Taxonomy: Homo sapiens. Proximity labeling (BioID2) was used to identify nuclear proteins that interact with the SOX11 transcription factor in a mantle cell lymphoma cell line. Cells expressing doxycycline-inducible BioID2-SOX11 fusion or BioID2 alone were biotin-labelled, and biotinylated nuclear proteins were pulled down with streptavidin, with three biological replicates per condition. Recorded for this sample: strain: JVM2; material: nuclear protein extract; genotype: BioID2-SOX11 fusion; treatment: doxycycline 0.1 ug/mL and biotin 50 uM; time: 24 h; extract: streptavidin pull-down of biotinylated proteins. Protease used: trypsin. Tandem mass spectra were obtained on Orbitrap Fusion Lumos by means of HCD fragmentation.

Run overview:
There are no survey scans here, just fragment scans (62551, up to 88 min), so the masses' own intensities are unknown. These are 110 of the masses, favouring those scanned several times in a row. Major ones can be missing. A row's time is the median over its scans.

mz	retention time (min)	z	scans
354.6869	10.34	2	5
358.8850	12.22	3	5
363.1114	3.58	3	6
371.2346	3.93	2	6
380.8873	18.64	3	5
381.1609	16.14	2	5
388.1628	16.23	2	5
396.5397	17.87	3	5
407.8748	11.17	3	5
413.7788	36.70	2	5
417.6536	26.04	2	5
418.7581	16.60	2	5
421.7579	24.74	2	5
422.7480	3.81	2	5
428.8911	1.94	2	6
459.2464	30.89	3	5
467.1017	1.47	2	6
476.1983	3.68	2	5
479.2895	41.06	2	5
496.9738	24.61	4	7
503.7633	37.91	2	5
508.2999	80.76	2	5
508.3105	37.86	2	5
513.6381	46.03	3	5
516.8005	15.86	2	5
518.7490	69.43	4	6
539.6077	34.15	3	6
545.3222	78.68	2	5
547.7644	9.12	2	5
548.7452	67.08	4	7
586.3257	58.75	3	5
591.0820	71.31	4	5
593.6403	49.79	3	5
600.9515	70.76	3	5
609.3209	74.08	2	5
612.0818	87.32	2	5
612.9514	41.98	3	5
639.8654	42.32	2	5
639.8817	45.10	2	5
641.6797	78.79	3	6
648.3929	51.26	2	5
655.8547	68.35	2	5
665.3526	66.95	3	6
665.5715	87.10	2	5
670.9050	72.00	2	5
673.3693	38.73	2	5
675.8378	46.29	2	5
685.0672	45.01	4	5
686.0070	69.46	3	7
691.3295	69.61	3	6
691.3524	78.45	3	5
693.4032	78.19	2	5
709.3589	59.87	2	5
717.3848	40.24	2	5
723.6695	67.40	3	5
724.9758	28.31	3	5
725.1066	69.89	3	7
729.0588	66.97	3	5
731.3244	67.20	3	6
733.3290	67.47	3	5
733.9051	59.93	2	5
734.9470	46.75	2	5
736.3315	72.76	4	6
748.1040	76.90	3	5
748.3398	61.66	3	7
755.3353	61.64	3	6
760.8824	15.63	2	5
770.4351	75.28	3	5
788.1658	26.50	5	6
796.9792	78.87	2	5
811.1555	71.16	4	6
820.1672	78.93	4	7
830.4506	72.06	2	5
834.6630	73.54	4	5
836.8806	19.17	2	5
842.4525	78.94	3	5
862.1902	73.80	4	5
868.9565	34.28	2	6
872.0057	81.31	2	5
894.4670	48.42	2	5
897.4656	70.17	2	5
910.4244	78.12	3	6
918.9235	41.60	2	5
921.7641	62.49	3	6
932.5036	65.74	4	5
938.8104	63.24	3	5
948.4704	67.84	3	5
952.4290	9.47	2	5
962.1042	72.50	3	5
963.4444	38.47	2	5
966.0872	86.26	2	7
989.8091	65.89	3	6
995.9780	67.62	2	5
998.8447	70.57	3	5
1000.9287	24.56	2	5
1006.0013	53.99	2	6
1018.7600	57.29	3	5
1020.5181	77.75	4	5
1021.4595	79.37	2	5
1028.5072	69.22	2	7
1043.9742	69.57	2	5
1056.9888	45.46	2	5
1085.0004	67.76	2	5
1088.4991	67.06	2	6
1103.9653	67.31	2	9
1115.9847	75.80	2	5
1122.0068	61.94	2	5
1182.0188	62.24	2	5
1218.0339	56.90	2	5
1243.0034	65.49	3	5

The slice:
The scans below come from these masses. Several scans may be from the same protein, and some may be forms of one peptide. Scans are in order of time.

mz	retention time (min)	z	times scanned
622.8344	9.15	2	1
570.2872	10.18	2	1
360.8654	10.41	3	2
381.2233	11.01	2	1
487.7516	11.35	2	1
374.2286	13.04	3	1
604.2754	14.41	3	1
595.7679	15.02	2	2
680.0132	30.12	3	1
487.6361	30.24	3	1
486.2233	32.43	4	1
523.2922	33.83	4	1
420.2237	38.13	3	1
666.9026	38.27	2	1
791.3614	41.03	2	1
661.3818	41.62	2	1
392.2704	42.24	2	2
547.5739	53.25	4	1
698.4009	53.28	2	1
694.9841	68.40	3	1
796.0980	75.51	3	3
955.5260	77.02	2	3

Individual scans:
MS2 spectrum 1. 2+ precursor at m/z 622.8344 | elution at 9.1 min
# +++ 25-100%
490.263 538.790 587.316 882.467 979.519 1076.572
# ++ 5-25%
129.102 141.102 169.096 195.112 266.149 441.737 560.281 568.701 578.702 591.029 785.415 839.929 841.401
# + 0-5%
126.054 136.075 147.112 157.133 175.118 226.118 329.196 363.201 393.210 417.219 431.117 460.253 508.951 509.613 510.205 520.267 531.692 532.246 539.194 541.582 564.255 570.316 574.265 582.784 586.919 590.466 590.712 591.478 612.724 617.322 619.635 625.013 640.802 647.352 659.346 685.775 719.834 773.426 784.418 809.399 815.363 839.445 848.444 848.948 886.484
What each peak is:
mz,ion
1076.572,y11
538.790,y11²⁺
979.519,y10
882.467,y9
587.316,y12²⁺
490.263,y10²⁺
169.096,b2
441.737,y9²⁺
141.102,a2
266.149,b3
785.415,y8
129.102,y1-H2O
195.112,internal PP
617.322,y6
147.112,y1
363.201,b4
520.267,y5
393.210,y8²⁺
460.253,b5
Candidates, best first:
- APPPPPAPASSQK 0.99
Source protein: Ataxin-7-like protein 2 (ATXN7L2, Q5T6C5)

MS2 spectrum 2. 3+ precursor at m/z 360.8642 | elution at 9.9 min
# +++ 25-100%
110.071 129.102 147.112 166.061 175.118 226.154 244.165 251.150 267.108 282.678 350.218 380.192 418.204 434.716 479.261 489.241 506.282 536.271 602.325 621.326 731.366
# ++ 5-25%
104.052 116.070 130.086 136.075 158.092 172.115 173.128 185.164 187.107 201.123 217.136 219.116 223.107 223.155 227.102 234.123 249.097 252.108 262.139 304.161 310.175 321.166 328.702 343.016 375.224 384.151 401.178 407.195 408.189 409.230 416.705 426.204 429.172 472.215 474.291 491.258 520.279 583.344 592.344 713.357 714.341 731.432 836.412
What each peak is:
mz,ion
731.366,y6
418.204,y3
110.071,Imm-H
175.118,y1
434.716,y7²⁺
489.241,y4
602.325,y5
479.261,b4
350.218,b3
251.150,internal IH
380.192,internal IHE
267.108,internal HE
304.161,y2
401.178,y3-NH3
713.357,y6-H2O
714.341,y6-NH3
472.215,y4-NH3
185.164,a2
223.155,internal IH-CO
158.092,y1-NH3
592.344,b5
426.204,y7-NH3²⁺
249.097,internal HE-H2O
491.258,y8²⁺
Candidates, best first:
- VIHELANER 0.99
Source protein: DNA topoisomerase 2-beta (TOP2B, Q02880)

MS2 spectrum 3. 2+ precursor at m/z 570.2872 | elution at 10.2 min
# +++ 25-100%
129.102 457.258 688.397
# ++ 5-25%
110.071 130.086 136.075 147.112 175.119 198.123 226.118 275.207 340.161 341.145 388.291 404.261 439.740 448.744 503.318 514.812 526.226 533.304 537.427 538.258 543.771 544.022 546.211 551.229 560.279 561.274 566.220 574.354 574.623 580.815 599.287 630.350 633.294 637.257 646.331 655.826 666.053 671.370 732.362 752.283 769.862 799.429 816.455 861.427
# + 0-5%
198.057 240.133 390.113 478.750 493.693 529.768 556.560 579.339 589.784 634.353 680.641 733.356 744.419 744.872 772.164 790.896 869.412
What each peak is:
mz,ion
457.258,y8²⁺
129.102,y1-H2O
688.397,y6
147.112,y1
448.744,y8-NH3²⁺
226.118,internal PQ
574.354,y5
637.257,b6
816.455,y7
388.291,y3
799.429,y7-NH3
526.226,internal PQNAD
340.161,internal PQN
130.086,y1-NH3
671.370,y6-NH3
503.318,y4
566.220,b5
341.145,internal DPQ
752.283,b7
198.123,internal PQ-CO
275.207,y2
Candidates, best first:
- (-17.03)-QDPQNADLKK 0.99
Source protein: PHD finger protein 21A (PHF21A, Q96BD5)

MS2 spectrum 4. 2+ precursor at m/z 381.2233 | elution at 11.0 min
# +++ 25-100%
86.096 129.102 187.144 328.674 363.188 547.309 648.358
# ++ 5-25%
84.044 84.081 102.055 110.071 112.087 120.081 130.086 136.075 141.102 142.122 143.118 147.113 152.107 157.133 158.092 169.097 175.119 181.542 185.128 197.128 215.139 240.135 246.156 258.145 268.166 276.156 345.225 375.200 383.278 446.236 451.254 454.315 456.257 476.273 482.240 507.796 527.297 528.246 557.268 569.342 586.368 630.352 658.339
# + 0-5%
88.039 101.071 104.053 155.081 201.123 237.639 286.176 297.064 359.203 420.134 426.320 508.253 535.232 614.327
What each peak is:
mz,ion
86.096,Imm-L/I
648.358,y6
547.309,y5
363.188,y3
187.144,a2
129.102,y1-H2O
84.081,Imm-K-NH3
147.113,y1
476.273,y4
197.128,b2-H2O
84.044,Imm-E-H2O
215.139,b2
130.086,y1-NH3
276.156,y2
258.145,y2-H2O
185.128,internal AL
157.133,internal AL-CO
630.352,y6-H2O
102.055,Imm-E
268.166,b3-H2O
286.176,b3
201.123,internal LS
Candidates, best first:
- ITALSEK 0.99
Source protein: PHD finger protein 21A (PHF21A, Q96BD5)

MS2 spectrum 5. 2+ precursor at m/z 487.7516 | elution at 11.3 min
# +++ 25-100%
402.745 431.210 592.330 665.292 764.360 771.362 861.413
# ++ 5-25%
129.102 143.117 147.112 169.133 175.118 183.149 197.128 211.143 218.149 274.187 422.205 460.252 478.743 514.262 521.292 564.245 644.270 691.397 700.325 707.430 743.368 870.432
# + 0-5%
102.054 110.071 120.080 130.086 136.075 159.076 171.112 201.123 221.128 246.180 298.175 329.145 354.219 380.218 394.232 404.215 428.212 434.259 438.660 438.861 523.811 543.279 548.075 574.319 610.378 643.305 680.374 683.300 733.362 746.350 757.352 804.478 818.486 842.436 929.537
What each peak is:
mz,ion
431.210,y8²⁺
665.292,y6
764.360,y7
861.413,y8
169.133,internal PV-CO
129.102,y1-H2O
197.128,internal PV
211.143,b2
183.149,a2
218.149,y2
564.245,y5
147.112,y1
422.205,y8-H2O²⁺
478.743,parent-H2O²⁺
644.270,internal PVTC(+57.02)GE
404.215,y4
130.086,y1-NH3
102.054,Imm-E
757.352,b7
746.350,y7-H2O
201.123,y2-NH3
298.175,internal PVT
Candidates, best first:
- LPVTC(+57.02)GEAK 0.99
Source protein: Sp110 nuclear body protein (SP110, Q9HB58)
Likely co-fragmented peptide: IREDEGAVASSTVK (3+, m/z 487.92): y2 246.180, y4 434.259, b4 514.262, y5 521.292, y6 592.330, b5 643.305, y7 691.397, b6 700.325, b7 771.362, b8 870.432

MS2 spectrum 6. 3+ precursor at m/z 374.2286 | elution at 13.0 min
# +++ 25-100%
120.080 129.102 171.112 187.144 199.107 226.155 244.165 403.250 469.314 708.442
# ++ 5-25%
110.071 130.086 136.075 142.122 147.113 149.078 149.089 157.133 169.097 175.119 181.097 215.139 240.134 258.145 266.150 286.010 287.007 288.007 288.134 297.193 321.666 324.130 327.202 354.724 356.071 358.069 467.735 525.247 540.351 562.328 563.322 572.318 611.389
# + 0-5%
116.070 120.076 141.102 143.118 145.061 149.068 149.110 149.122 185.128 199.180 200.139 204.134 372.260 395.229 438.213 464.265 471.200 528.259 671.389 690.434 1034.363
What each peak is:
mz,ion
187.144,a2
708.442,y7
129.102,y1-H2O
403.250,y8²⁺
226.155,y2-H2O
244.165,y2
469.314,y4
563.322,b6-H2O
354.724,y7²⁺
147.113,y1
611.389,y6
540.351,y5
215.139,b2
130.086,y1-NH3
297.193,internal APK
266.150,internal PPA
240.134,internal PAA
372.260,y3
395.229,b4-H2O
Candidates, best first:
- TITPPAAPKPK 0.99
Source protein: PHD finger protein 21A (PHF21A, Q96BD5)

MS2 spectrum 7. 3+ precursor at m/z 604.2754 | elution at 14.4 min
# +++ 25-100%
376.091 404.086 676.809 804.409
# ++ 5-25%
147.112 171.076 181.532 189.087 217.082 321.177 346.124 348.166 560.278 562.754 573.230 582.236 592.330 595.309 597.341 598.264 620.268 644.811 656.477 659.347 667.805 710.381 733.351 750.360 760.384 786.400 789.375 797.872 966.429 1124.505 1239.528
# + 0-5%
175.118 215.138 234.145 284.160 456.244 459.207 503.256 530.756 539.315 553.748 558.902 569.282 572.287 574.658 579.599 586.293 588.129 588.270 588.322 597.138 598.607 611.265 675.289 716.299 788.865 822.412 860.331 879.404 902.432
What each peak is:
mz,ion
676.809,y12²⁺
620.268,y11²⁺
217.082,b2
733.351,y13²⁺
189.087,a2
562.754,y10²⁺
346.124,b3
797.872,y14²⁺
1239.528,y11
966.429,y8
644.811,y12-CH4SO²⁺
750.360,y6
1124.505,y10
667.805,y12-H2O²⁺
459.207,b4
530.756,y10-CH4SO²⁺
879.404,y7
553.748,y10-H2O²⁺
175.118,y1
788.865,y14-H2O²⁺
902.432,y8-CH4SO
586.293,y5-NH3
588.270,y11-CH4SO²⁺
572.287,b5
611.265,y11-H2O²⁺
Candidates, best first:
- SEEIIDGTSEM(+15.99)NEGKR 0.99
Source protein: Sp110 nuclear body protein (SP110, Q9HB58)

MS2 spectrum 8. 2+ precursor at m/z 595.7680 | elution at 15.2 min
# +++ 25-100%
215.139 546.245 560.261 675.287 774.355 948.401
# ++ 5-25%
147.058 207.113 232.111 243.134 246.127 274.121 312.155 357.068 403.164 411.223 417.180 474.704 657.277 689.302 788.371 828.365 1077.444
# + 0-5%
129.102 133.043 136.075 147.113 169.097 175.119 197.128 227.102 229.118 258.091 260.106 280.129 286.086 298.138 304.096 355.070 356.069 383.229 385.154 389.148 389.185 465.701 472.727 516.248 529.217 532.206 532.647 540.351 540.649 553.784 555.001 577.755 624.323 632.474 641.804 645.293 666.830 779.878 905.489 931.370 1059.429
What each peak is:
mz,ion
948.401,y7
546.245,y4
675.287,y5
774.355,y6
215.139,a2
243.134,b2
474.704,y7²⁺
417.180,b3
403.164,internal EC(+71.04)V
246.127,internal C(+71.04)V-CO
1077.444,y8
657.277,y5-H2O
274.121,internal C(+71.04)V
529.217,y4-NH3
133.043,Imm-C(cam)
1059.429,y8-H2O
175.119,y1
931.370,y7-NH3
385.154,internal EC(+71.04)V-H2O
389.185,a3
532.206,internal EC(+71.04)VE
516.248,b4
304.096,internal EC(+71.04)
229.118,internal VE
286.086,internal EC(+71.04)-H2O
227.102,internal EP
645.293,b5
465.701,y7-H2O²⁺
Candidates, best first:
- LEC(+71.04)VEPNC(+57.02)R 0.90
Source protein: Large ribosomal subunit protein eL42 (RPL36A, P83881) (or a close relative)

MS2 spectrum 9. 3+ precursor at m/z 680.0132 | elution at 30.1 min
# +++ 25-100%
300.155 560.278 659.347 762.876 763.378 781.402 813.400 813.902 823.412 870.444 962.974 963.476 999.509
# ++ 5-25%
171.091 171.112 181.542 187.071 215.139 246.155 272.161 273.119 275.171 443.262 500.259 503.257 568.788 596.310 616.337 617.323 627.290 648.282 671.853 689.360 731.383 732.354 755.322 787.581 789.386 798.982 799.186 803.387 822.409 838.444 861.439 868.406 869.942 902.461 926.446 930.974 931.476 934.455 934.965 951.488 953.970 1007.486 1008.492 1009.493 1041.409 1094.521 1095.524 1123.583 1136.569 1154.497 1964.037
What each peak is:
mz,ion
813.902,y16²⁺ isotope
560.278,b10-NH3²⁺
999.509,y11
813.400,y16²⁺
300.155,b3
763.378,y15²⁺ isotope
962.974,y19²⁺
781.402,y16-CH4SO²⁺
762.876,y15²⁺
1136.569,b10
171.112,b2
869.942,y17²⁺
803.387,y9
931.476,y19-CH4SO²⁺ isotope
617.323,y7
500.259,y11²⁺
443.262,y5
902.461,b8
930.974,y19-CH4SO²⁺
215.139,internal LT
187.071,internal GE
272.161,a3
568.788,b10²⁺
953.970,y19-H2O²⁺
275.171,y3
689.360,y14²⁺
732.354,y8
789.386,b7
934.455,y18²⁺
Candidates, best first:
- LGELTM(+15.99)QLHPVADSSPAGAK 0.99
Source protein: BPTF-associated chromatin complex component 1 (BACC1, Q8IXM2)

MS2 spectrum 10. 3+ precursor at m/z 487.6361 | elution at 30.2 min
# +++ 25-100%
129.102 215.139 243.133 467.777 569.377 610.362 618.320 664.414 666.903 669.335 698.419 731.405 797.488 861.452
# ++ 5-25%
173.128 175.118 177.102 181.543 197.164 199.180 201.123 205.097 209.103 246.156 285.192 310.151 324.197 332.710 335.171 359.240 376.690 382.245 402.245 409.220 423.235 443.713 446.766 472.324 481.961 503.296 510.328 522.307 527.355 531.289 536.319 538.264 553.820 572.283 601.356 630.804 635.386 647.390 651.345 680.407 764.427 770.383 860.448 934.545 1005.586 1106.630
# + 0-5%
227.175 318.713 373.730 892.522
What each peak is:
mz,ion
569.377,y5
698.419,y6
666.903,y12²⁺
610.362,y11²⁺
797.488,y7
467.777,y8²⁺
215.139,internal IT
664.414,b6
332.710,b6²⁺
481.961,parent-NH3³⁺
553.820,y10²⁺
285.192,y5²⁺
175.118,y1
934.545,y8
324.197,b6-NH3²⁺
446.766,b8²⁺
199.180,internal LI-CO
527.355,b5
409.220,internal TAHV
503.296,y9²⁺
1106.630,y10
359.240,y3
382.245,b7²⁺
647.390,b6-NH3
472.324,y4
680.407,y6-H2O
423.235,internal ITAH
601.356,y11-H2O²⁺
209.103,internal AH
1005.586,y9
246.156,y2
510.328,b5-NH3
635.386,b12-NH3²⁺
310.151,internal TAH
227.175,internal LI
892.522,b8
373.730,b7-NH3²⁺
Candidates, best first:
- KLITAHVEPLLAR 0.99
Source protein: Interferon regulatory factor 4 (IRF4, Q15306)
Likely co-fragmented peptide: IEISELNR (2+, m/z 487.27): b2 243.133, y3 402.245, y4 531.289, y5 618.320, y6 731.405, y7 860.448

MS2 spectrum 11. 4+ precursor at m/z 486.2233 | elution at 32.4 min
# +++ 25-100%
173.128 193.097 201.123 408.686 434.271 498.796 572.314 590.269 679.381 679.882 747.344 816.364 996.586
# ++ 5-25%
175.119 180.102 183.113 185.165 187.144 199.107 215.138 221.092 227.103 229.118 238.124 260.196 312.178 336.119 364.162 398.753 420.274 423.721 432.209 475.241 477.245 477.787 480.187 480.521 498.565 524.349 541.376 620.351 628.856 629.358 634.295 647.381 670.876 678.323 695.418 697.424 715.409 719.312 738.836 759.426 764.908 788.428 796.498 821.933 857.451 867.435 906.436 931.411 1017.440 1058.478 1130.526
What each peak is:
mz,ion
193.097,a2
590.269,y4
816.364,y6
408.686,y6²⁺
747.344,y12²⁺
1017.440,y8
719.312,y5
175.119,y1
475.241,y3
221.092,b2
498.565,y12³⁺
678.323,internal PEHISN
634.295,y10²⁺
336.119,b3
364.162,internal PEH
477.245,internal LPEH
1130.526,y9
312.178,y2
238.124,y3²⁺
738.836,y12-NH3²⁺
Candidates, best first:
- GYDLPEHISNPEDYHR 0.99
Source protein: Interferon regulatory factor 4 (IRF4, Q15306)

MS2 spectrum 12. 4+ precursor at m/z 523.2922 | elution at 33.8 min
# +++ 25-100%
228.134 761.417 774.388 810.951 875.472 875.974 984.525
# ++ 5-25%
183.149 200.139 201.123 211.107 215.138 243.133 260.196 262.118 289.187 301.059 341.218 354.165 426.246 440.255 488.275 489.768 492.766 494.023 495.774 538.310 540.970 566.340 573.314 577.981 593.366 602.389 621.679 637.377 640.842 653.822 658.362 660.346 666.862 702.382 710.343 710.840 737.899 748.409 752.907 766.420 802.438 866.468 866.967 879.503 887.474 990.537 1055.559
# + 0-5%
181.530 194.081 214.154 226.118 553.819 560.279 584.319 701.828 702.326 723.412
What each peak is:
mz,ion
810.951,y15²⁺
228.134,b2
875.974,y16²⁺ isotope
761.417,y14²⁺
875.472,y16²⁺
774.388,y7
984.525,y9
243.133,internal LE
215.138,internal LE-CO
492.766,y9²⁺
621.679,y17³⁺
211.107,b2-NH3
660.346,y6
802.438,y15-NH3²⁺
887.474,y8
426.246,y4
540.970,y15³⁺
866.967,y16-NH3²⁺
752.907,y14-NH3²⁺
201.123,y2-NH3
866.468,y16-H2O²⁺
573.314,y5
1055.559,y10
289.187,y3
200.139,a2
640.842,y12²⁺
341.218,b3
226.118,internal PQ
553.819,b10²⁺
Candidates, best first:
- VQLEVGR(+28.03)PQAPLNSFHAAK 0.85
Source protein: Mitotic deacetylase-associated SANT domain protein (MIDEAS, Q6PJG2)

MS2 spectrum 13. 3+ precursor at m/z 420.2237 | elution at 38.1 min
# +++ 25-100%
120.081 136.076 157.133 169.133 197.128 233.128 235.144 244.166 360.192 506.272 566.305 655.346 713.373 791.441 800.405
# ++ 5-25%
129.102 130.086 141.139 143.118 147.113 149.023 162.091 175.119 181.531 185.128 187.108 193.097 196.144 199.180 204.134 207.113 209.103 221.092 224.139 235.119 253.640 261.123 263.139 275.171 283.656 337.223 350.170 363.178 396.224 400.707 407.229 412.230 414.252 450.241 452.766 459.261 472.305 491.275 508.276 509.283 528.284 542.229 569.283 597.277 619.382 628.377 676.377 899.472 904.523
What each peak is:
mz,ion
800.405,y8
136.076,Imm-Y
197.128,b2
169.133,a2
235.144,internal YV-CO
566.305,y6
120.081,Imm-F
713.373,y7
360.192,b3
129.102,y1-H2O
147.113,y1
899.472,y9
509.283,y5
130.086,y1-NH3
263.139,internal YV
412.230,y4
400.707,y8²⁺
275.171,y3
235.119,internal PH
204.134,y2
187.108,y2-NH3
363.178,internal GPHA
459.261,b4
209.103,internal HA
350.170,internal YVS
283.656,y6²⁺
528.284,b5-H2O
450.241,y9²⁺
Candidates, best first:
- (+26.02)-VAYVSFGPHAGK 0.85
Source protein: Large ribosomal subunit protein eL14 (RPL14, P50914)

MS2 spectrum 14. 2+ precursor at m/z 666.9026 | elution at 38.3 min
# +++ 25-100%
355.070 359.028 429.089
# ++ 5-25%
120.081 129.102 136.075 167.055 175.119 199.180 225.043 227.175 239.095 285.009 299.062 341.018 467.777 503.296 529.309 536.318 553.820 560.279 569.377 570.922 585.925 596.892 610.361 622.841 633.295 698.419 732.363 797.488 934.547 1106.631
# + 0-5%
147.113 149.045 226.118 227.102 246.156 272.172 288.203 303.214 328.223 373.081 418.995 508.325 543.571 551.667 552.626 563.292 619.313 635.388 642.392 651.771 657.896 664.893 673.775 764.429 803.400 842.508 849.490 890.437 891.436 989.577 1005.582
Against scan 10, this peptide measures about 128.10 Da lighter. Shared peaks include that scan's y7, y8, y8²⁺, y9, y9²⁺, y10, y10²⁺ and y11²⁺. Shifted by that mass: scan 10's b6 to 536.318 (b5 here), b8 to 764.429 (b7 here).
What each peak is:
mz,ion
797.488,y7
553.820,y10²⁺
467.777,y8²⁺
934.547,y8
698.419,y6
1106.631,y10
569.377,y5
610.361,y11²⁺
199.180,a2
175.119,y1
503.296,y9²⁺
227.175,b2
536.318,b5
635.388,b6
508.325,a5
1005.582,y9
246.156,y2
764.429,b7
657.896,parent-H2O²⁺
328.223,b3
Candidates, best first:
- LITAHVEPLLAR 0.99
Source protein: Interferon regulatory factor 4 (IRF4, Q15306)

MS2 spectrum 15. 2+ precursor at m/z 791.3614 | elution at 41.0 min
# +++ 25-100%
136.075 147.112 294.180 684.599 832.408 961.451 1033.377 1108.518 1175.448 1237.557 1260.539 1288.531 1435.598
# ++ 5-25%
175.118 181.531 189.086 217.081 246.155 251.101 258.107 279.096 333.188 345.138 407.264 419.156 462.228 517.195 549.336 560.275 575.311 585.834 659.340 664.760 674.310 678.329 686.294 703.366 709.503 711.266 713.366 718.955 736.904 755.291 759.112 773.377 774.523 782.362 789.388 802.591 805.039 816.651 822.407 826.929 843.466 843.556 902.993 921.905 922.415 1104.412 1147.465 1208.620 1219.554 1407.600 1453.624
What each peak is:
mz,ion
1288.531,b11
1175.448,b10
1033.377,b8
294.180,y2
1435.598,b12
1260.539,a11
136.075,Imm-Y
147.112,y1
1104.412,b9
549.336,y5
678.329,y11²⁺
258.107,internal DAA
1407.600,a12
782.362,parent-H2O²⁺
1453.624,y12-NH3
1147.465,a10
407.264,y3
517.195,b8²⁺
Candidates, best first:
- (-17.03)-QDYNREEDAALFK 0.99
Source protein: Interferon regulatory factor 4 (IRF4, Q15306)

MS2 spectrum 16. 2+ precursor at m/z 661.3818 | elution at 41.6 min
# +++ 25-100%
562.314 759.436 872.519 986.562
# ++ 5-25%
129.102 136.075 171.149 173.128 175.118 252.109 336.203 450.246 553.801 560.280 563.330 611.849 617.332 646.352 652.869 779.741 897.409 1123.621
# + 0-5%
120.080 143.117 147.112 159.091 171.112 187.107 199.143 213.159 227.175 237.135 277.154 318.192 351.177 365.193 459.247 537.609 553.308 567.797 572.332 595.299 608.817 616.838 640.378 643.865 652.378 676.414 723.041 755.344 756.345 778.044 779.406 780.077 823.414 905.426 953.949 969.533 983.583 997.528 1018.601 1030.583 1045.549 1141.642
What each peak is:
mz,ion
562.314,y9²⁺
986.562,y8
759.436,y6
872.519,y7
1123.621,y9
336.203,b3
646.352,y5
611.849,y10²⁺
175.118,y1
553.801,y9-NH3²⁺
450.246,b4
652.869,parent-NH3²⁺
563.330,b5
252.109,internal HN
171.149,a2
365.193,internal HNI
969.533,y8-NH3
676.414,b6
227.175,internal IL
553.308,y9-H2O²⁺
237.135,internal VH
652.378,parent-H2O²⁺
318.192,b3-H2O
1018.601,b9
199.143,b2
351.177,internal VHN
Candidates, best first:
- VVHNILTQLER 0.99
Source protein: Sp110 nuclear body protein (SP110, Q9HB58)

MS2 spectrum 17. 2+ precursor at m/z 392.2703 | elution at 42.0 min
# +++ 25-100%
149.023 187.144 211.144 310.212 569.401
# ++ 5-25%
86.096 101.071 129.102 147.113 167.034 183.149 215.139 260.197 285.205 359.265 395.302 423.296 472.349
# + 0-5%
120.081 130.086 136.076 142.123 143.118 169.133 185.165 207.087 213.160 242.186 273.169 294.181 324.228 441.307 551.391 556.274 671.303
What each peak is:
mz,ion
187.144,a2
569.401,y5
310.212,internal PLV
211.144,internal LP
285.205,y5²⁺
359.265,y3
260.197,y2
215.139,b2
183.149,internal LP-CO
423.296,internal LPLV
472.349,y4
86.096,Imm-L/I
147.113,y1
129.102,y1-H2O
130.086,y1-NH3
213.160,internal LV
242.186,y2-H2O
324.228,internal LPL
185.165,internal LV-CO
294.181,b3-H2O
Candidates, best first:
- TLPLVLK 0.99
Source protein: PHD finger protein 21A (PHF21A, Q96BD5)

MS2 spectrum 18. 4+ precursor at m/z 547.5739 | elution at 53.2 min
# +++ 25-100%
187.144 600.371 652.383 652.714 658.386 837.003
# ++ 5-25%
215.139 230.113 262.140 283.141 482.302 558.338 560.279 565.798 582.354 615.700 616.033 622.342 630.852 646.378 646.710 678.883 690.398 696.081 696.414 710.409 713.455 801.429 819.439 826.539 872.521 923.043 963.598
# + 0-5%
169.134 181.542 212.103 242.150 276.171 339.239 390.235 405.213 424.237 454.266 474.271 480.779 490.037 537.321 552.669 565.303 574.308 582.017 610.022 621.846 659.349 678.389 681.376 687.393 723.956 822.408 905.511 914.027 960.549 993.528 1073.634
What each peak is:
mz,ion
187.144,a2
600.371,y5
837.003,y14²⁺
658.386,y17³⁺
215.139,b2
558.338,y14³⁺
713.455,y6
616.033,y16³⁺ isotope
826.539,y7
872.521,y15²⁺
615.700,y16³⁺
262.140,y2
963.598,y8
696.414,y18³⁺ isotope
482.302,y8²⁺
923.043,y16²⁺
230.113,internal QT
710.409,internal PEKELI
696.081,y18³⁺
390.235,y3
339.239,internal PIK
582.017,y15³⁺
723.956,y12²⁺
454.266,internal PIKD
242.150,internal LQ
212.103,internal QT-H2O
681.376,b12²⁺
Candidates, best first:
- TLQTAPEKELIHLLPIKDK 0.99
Source protein: Nucleolar complex protein 3 homolog (NOC3L, Q8WTT2)

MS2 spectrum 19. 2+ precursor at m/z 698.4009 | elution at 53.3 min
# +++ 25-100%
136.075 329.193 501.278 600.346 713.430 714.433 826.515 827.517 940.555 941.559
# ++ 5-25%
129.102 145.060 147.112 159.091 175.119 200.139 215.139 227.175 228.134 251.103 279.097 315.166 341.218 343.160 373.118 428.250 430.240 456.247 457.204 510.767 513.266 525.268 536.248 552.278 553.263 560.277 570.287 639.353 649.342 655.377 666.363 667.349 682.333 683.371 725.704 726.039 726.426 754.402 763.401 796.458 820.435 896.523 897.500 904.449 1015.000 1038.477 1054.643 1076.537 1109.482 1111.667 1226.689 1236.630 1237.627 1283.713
What each peak is:
mz,ion
713.430,y7
600.346,y6
940.555,y9
501.278,y5
329.193,y3
826.515,y8
553.263,b6-NH3
428.250,a5
430.240,y4
343.160,b4
683.371,b7
570.287,b6
175.119,y1
315.166,a4
796.458,b8
552.278,b6-H2O
341.218,internal INI
655.377,a7
456.247,b5
Candidates, best first:
- LGN(+0.98)GINIIVATPGR 0.99
Source protein: ATP-dependent RNA helicase DDX18 (DDX18, Q9NVP1)

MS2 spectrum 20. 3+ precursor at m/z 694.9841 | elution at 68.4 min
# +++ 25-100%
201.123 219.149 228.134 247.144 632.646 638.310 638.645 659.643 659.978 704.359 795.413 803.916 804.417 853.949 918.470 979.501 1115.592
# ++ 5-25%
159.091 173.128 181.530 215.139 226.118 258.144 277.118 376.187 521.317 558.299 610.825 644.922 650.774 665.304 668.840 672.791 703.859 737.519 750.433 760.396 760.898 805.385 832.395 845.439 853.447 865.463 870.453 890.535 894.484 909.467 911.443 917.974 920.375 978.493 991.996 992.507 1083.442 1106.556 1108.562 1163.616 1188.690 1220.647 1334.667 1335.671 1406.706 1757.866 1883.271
What each peak is: no assignments
Candidates, best first: no reliable match

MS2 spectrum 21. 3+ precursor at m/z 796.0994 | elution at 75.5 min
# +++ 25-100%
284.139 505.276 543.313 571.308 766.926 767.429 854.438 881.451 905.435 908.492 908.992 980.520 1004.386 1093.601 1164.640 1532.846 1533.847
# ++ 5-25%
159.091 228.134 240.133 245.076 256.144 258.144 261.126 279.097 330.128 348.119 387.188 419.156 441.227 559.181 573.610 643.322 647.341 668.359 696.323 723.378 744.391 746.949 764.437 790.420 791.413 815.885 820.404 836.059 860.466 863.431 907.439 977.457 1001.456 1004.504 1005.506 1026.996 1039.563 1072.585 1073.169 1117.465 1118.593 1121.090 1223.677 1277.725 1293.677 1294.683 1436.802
What each peak is:
mz,ion
908.992,y16²⁺ isotope
767.429,y14²⁺ isotope
571.308,b5
766.926,y14²⁺
1533.847,y14 isotope
908.492,y16²⁺
980.520,y8
881.451,y7
1532.846,y14
854.438,b7
284.139,internal PW
1093.601,y9
1164.640,y10
543.313,a5
256.144,internal PW-CO
159.091,Imm-W
744.391,y6
790.420,parent-NH3³⁺
1294.683,b12 isotope
1121.090,y20-NH3²⁺
1293.677,b12
258.144,b2
668.359,b6
647.341,b12²⁺
387.188,b3
1277.725,y11
240.133,b2-H2O
441.227,y7²⁺
863.431,y7-H2O
330.128,internal EEA
Candidates, best first:
- KEEAIPWPGTLAIVHSYIAYK 0.99
Source protein: PHD finger protein 21A (PHF21A, Q96BD5)

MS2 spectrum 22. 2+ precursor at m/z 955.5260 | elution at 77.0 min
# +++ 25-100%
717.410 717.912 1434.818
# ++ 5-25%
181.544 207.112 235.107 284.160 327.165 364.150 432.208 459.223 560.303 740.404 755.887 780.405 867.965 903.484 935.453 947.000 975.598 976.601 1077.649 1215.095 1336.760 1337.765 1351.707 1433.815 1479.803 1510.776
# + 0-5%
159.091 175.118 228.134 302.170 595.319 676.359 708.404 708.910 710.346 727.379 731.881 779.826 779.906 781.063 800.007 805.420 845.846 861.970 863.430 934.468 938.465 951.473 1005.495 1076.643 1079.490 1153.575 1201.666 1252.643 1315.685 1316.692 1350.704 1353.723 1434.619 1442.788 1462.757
What each peak is:
mz,ion
717.410,y13²⁺
976.601,y9 isotope
975.598,y9
1433.815,y13
364.150,b3
284.160,internal SPV
235.107,b2
1336.760,y12
459.223,b4-H2O
935.453,b8
207.112,a2
1076.643,y10
708.910,y13-H2O²⁺ isotope
175.118,y1
708.404,y13-H2O²⁺
Candidates, best first:
- SFELPPYTPPPILSPVR 0.90
Source protein: Mitotic deacetylase-associated SANT domain protein (MIDEAS, Q6PJG2)

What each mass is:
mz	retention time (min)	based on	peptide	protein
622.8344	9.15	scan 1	APPPPPAPASSQK	ATXN7L2
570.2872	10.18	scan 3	(-17.03)-QDPQNADLKK	PHF21A
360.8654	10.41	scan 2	VIHELANER	TOP2B
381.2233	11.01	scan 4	ITALSEK	PHF21A
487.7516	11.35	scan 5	LPVTC(+57.02)GEAK	SP110
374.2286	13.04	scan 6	TITPPAAPKPK	PHF21A
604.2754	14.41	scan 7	SEEIIDGTSEM(+15.99)NEGKR	SP110
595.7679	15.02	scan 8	LEC(+71.04)VEPNC(+57.02)R	RPL36A (or a close relative)
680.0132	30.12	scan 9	LGELTM(+15.99)QLHPVADSSPAGAK	BACC1
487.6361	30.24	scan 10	KLITAHVEPLLAR	IRF4
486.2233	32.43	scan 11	GYDLPEHISNPEDYHR	IRF4
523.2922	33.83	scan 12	VQLEVGR(+28.03)PQAPLNSFHAAK	MIDEAS
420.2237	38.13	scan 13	(+26.02)-VAYVSFGPHAGK	RPL14
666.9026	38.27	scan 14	LITAHVEPLLAR	IRF4
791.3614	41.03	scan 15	(-17.03)-QDYNREEDAALFK	IRF4
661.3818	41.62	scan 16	VVHNILTQLER	SP110
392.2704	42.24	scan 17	TLPLVLK	PHF21A
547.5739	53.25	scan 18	TLQTAPEKELIHLLPIKDK	NOC3L
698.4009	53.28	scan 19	LGN(+0.98)GINIIVATPGR	DDX18
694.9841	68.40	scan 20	unknown	-
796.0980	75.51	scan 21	KEEAIPWPGTLAIVHSYIAYK	PHF21A
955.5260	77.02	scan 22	SFELPPYTPPPILSPVR	MIDEAS

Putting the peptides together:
- Scans 3, 4, 6, 17 and 21: 5 peptides of PHD finger protein 21A (PHF21A, Q96BD5). These scans cover residues 26-35, 44-50, 133-139, 348-358 and 539-559 of its 680 residues.
- Scans 5, 7 and 16: 3 peptides of Sp110 nuclear body protein (SP110, Q9HB58). These scans cover residues 64-74, 348-363 and 464-472 of its 689 residues.
- Scans 10, 11, 14 and 15: 4 peptides of Interferon regulatory factor 4 (IRF4, Q15306). These scans cover residues 60-72, 399-411 and 427-442 of its 451 residues.
- Scans 12 and 22: 2 peptides of Mitotic deacetylase-associated SANT domain protein (MIDEAS, Q6PJG2). These scans cover residues 187-205 and 648-664 of its 1045 residues.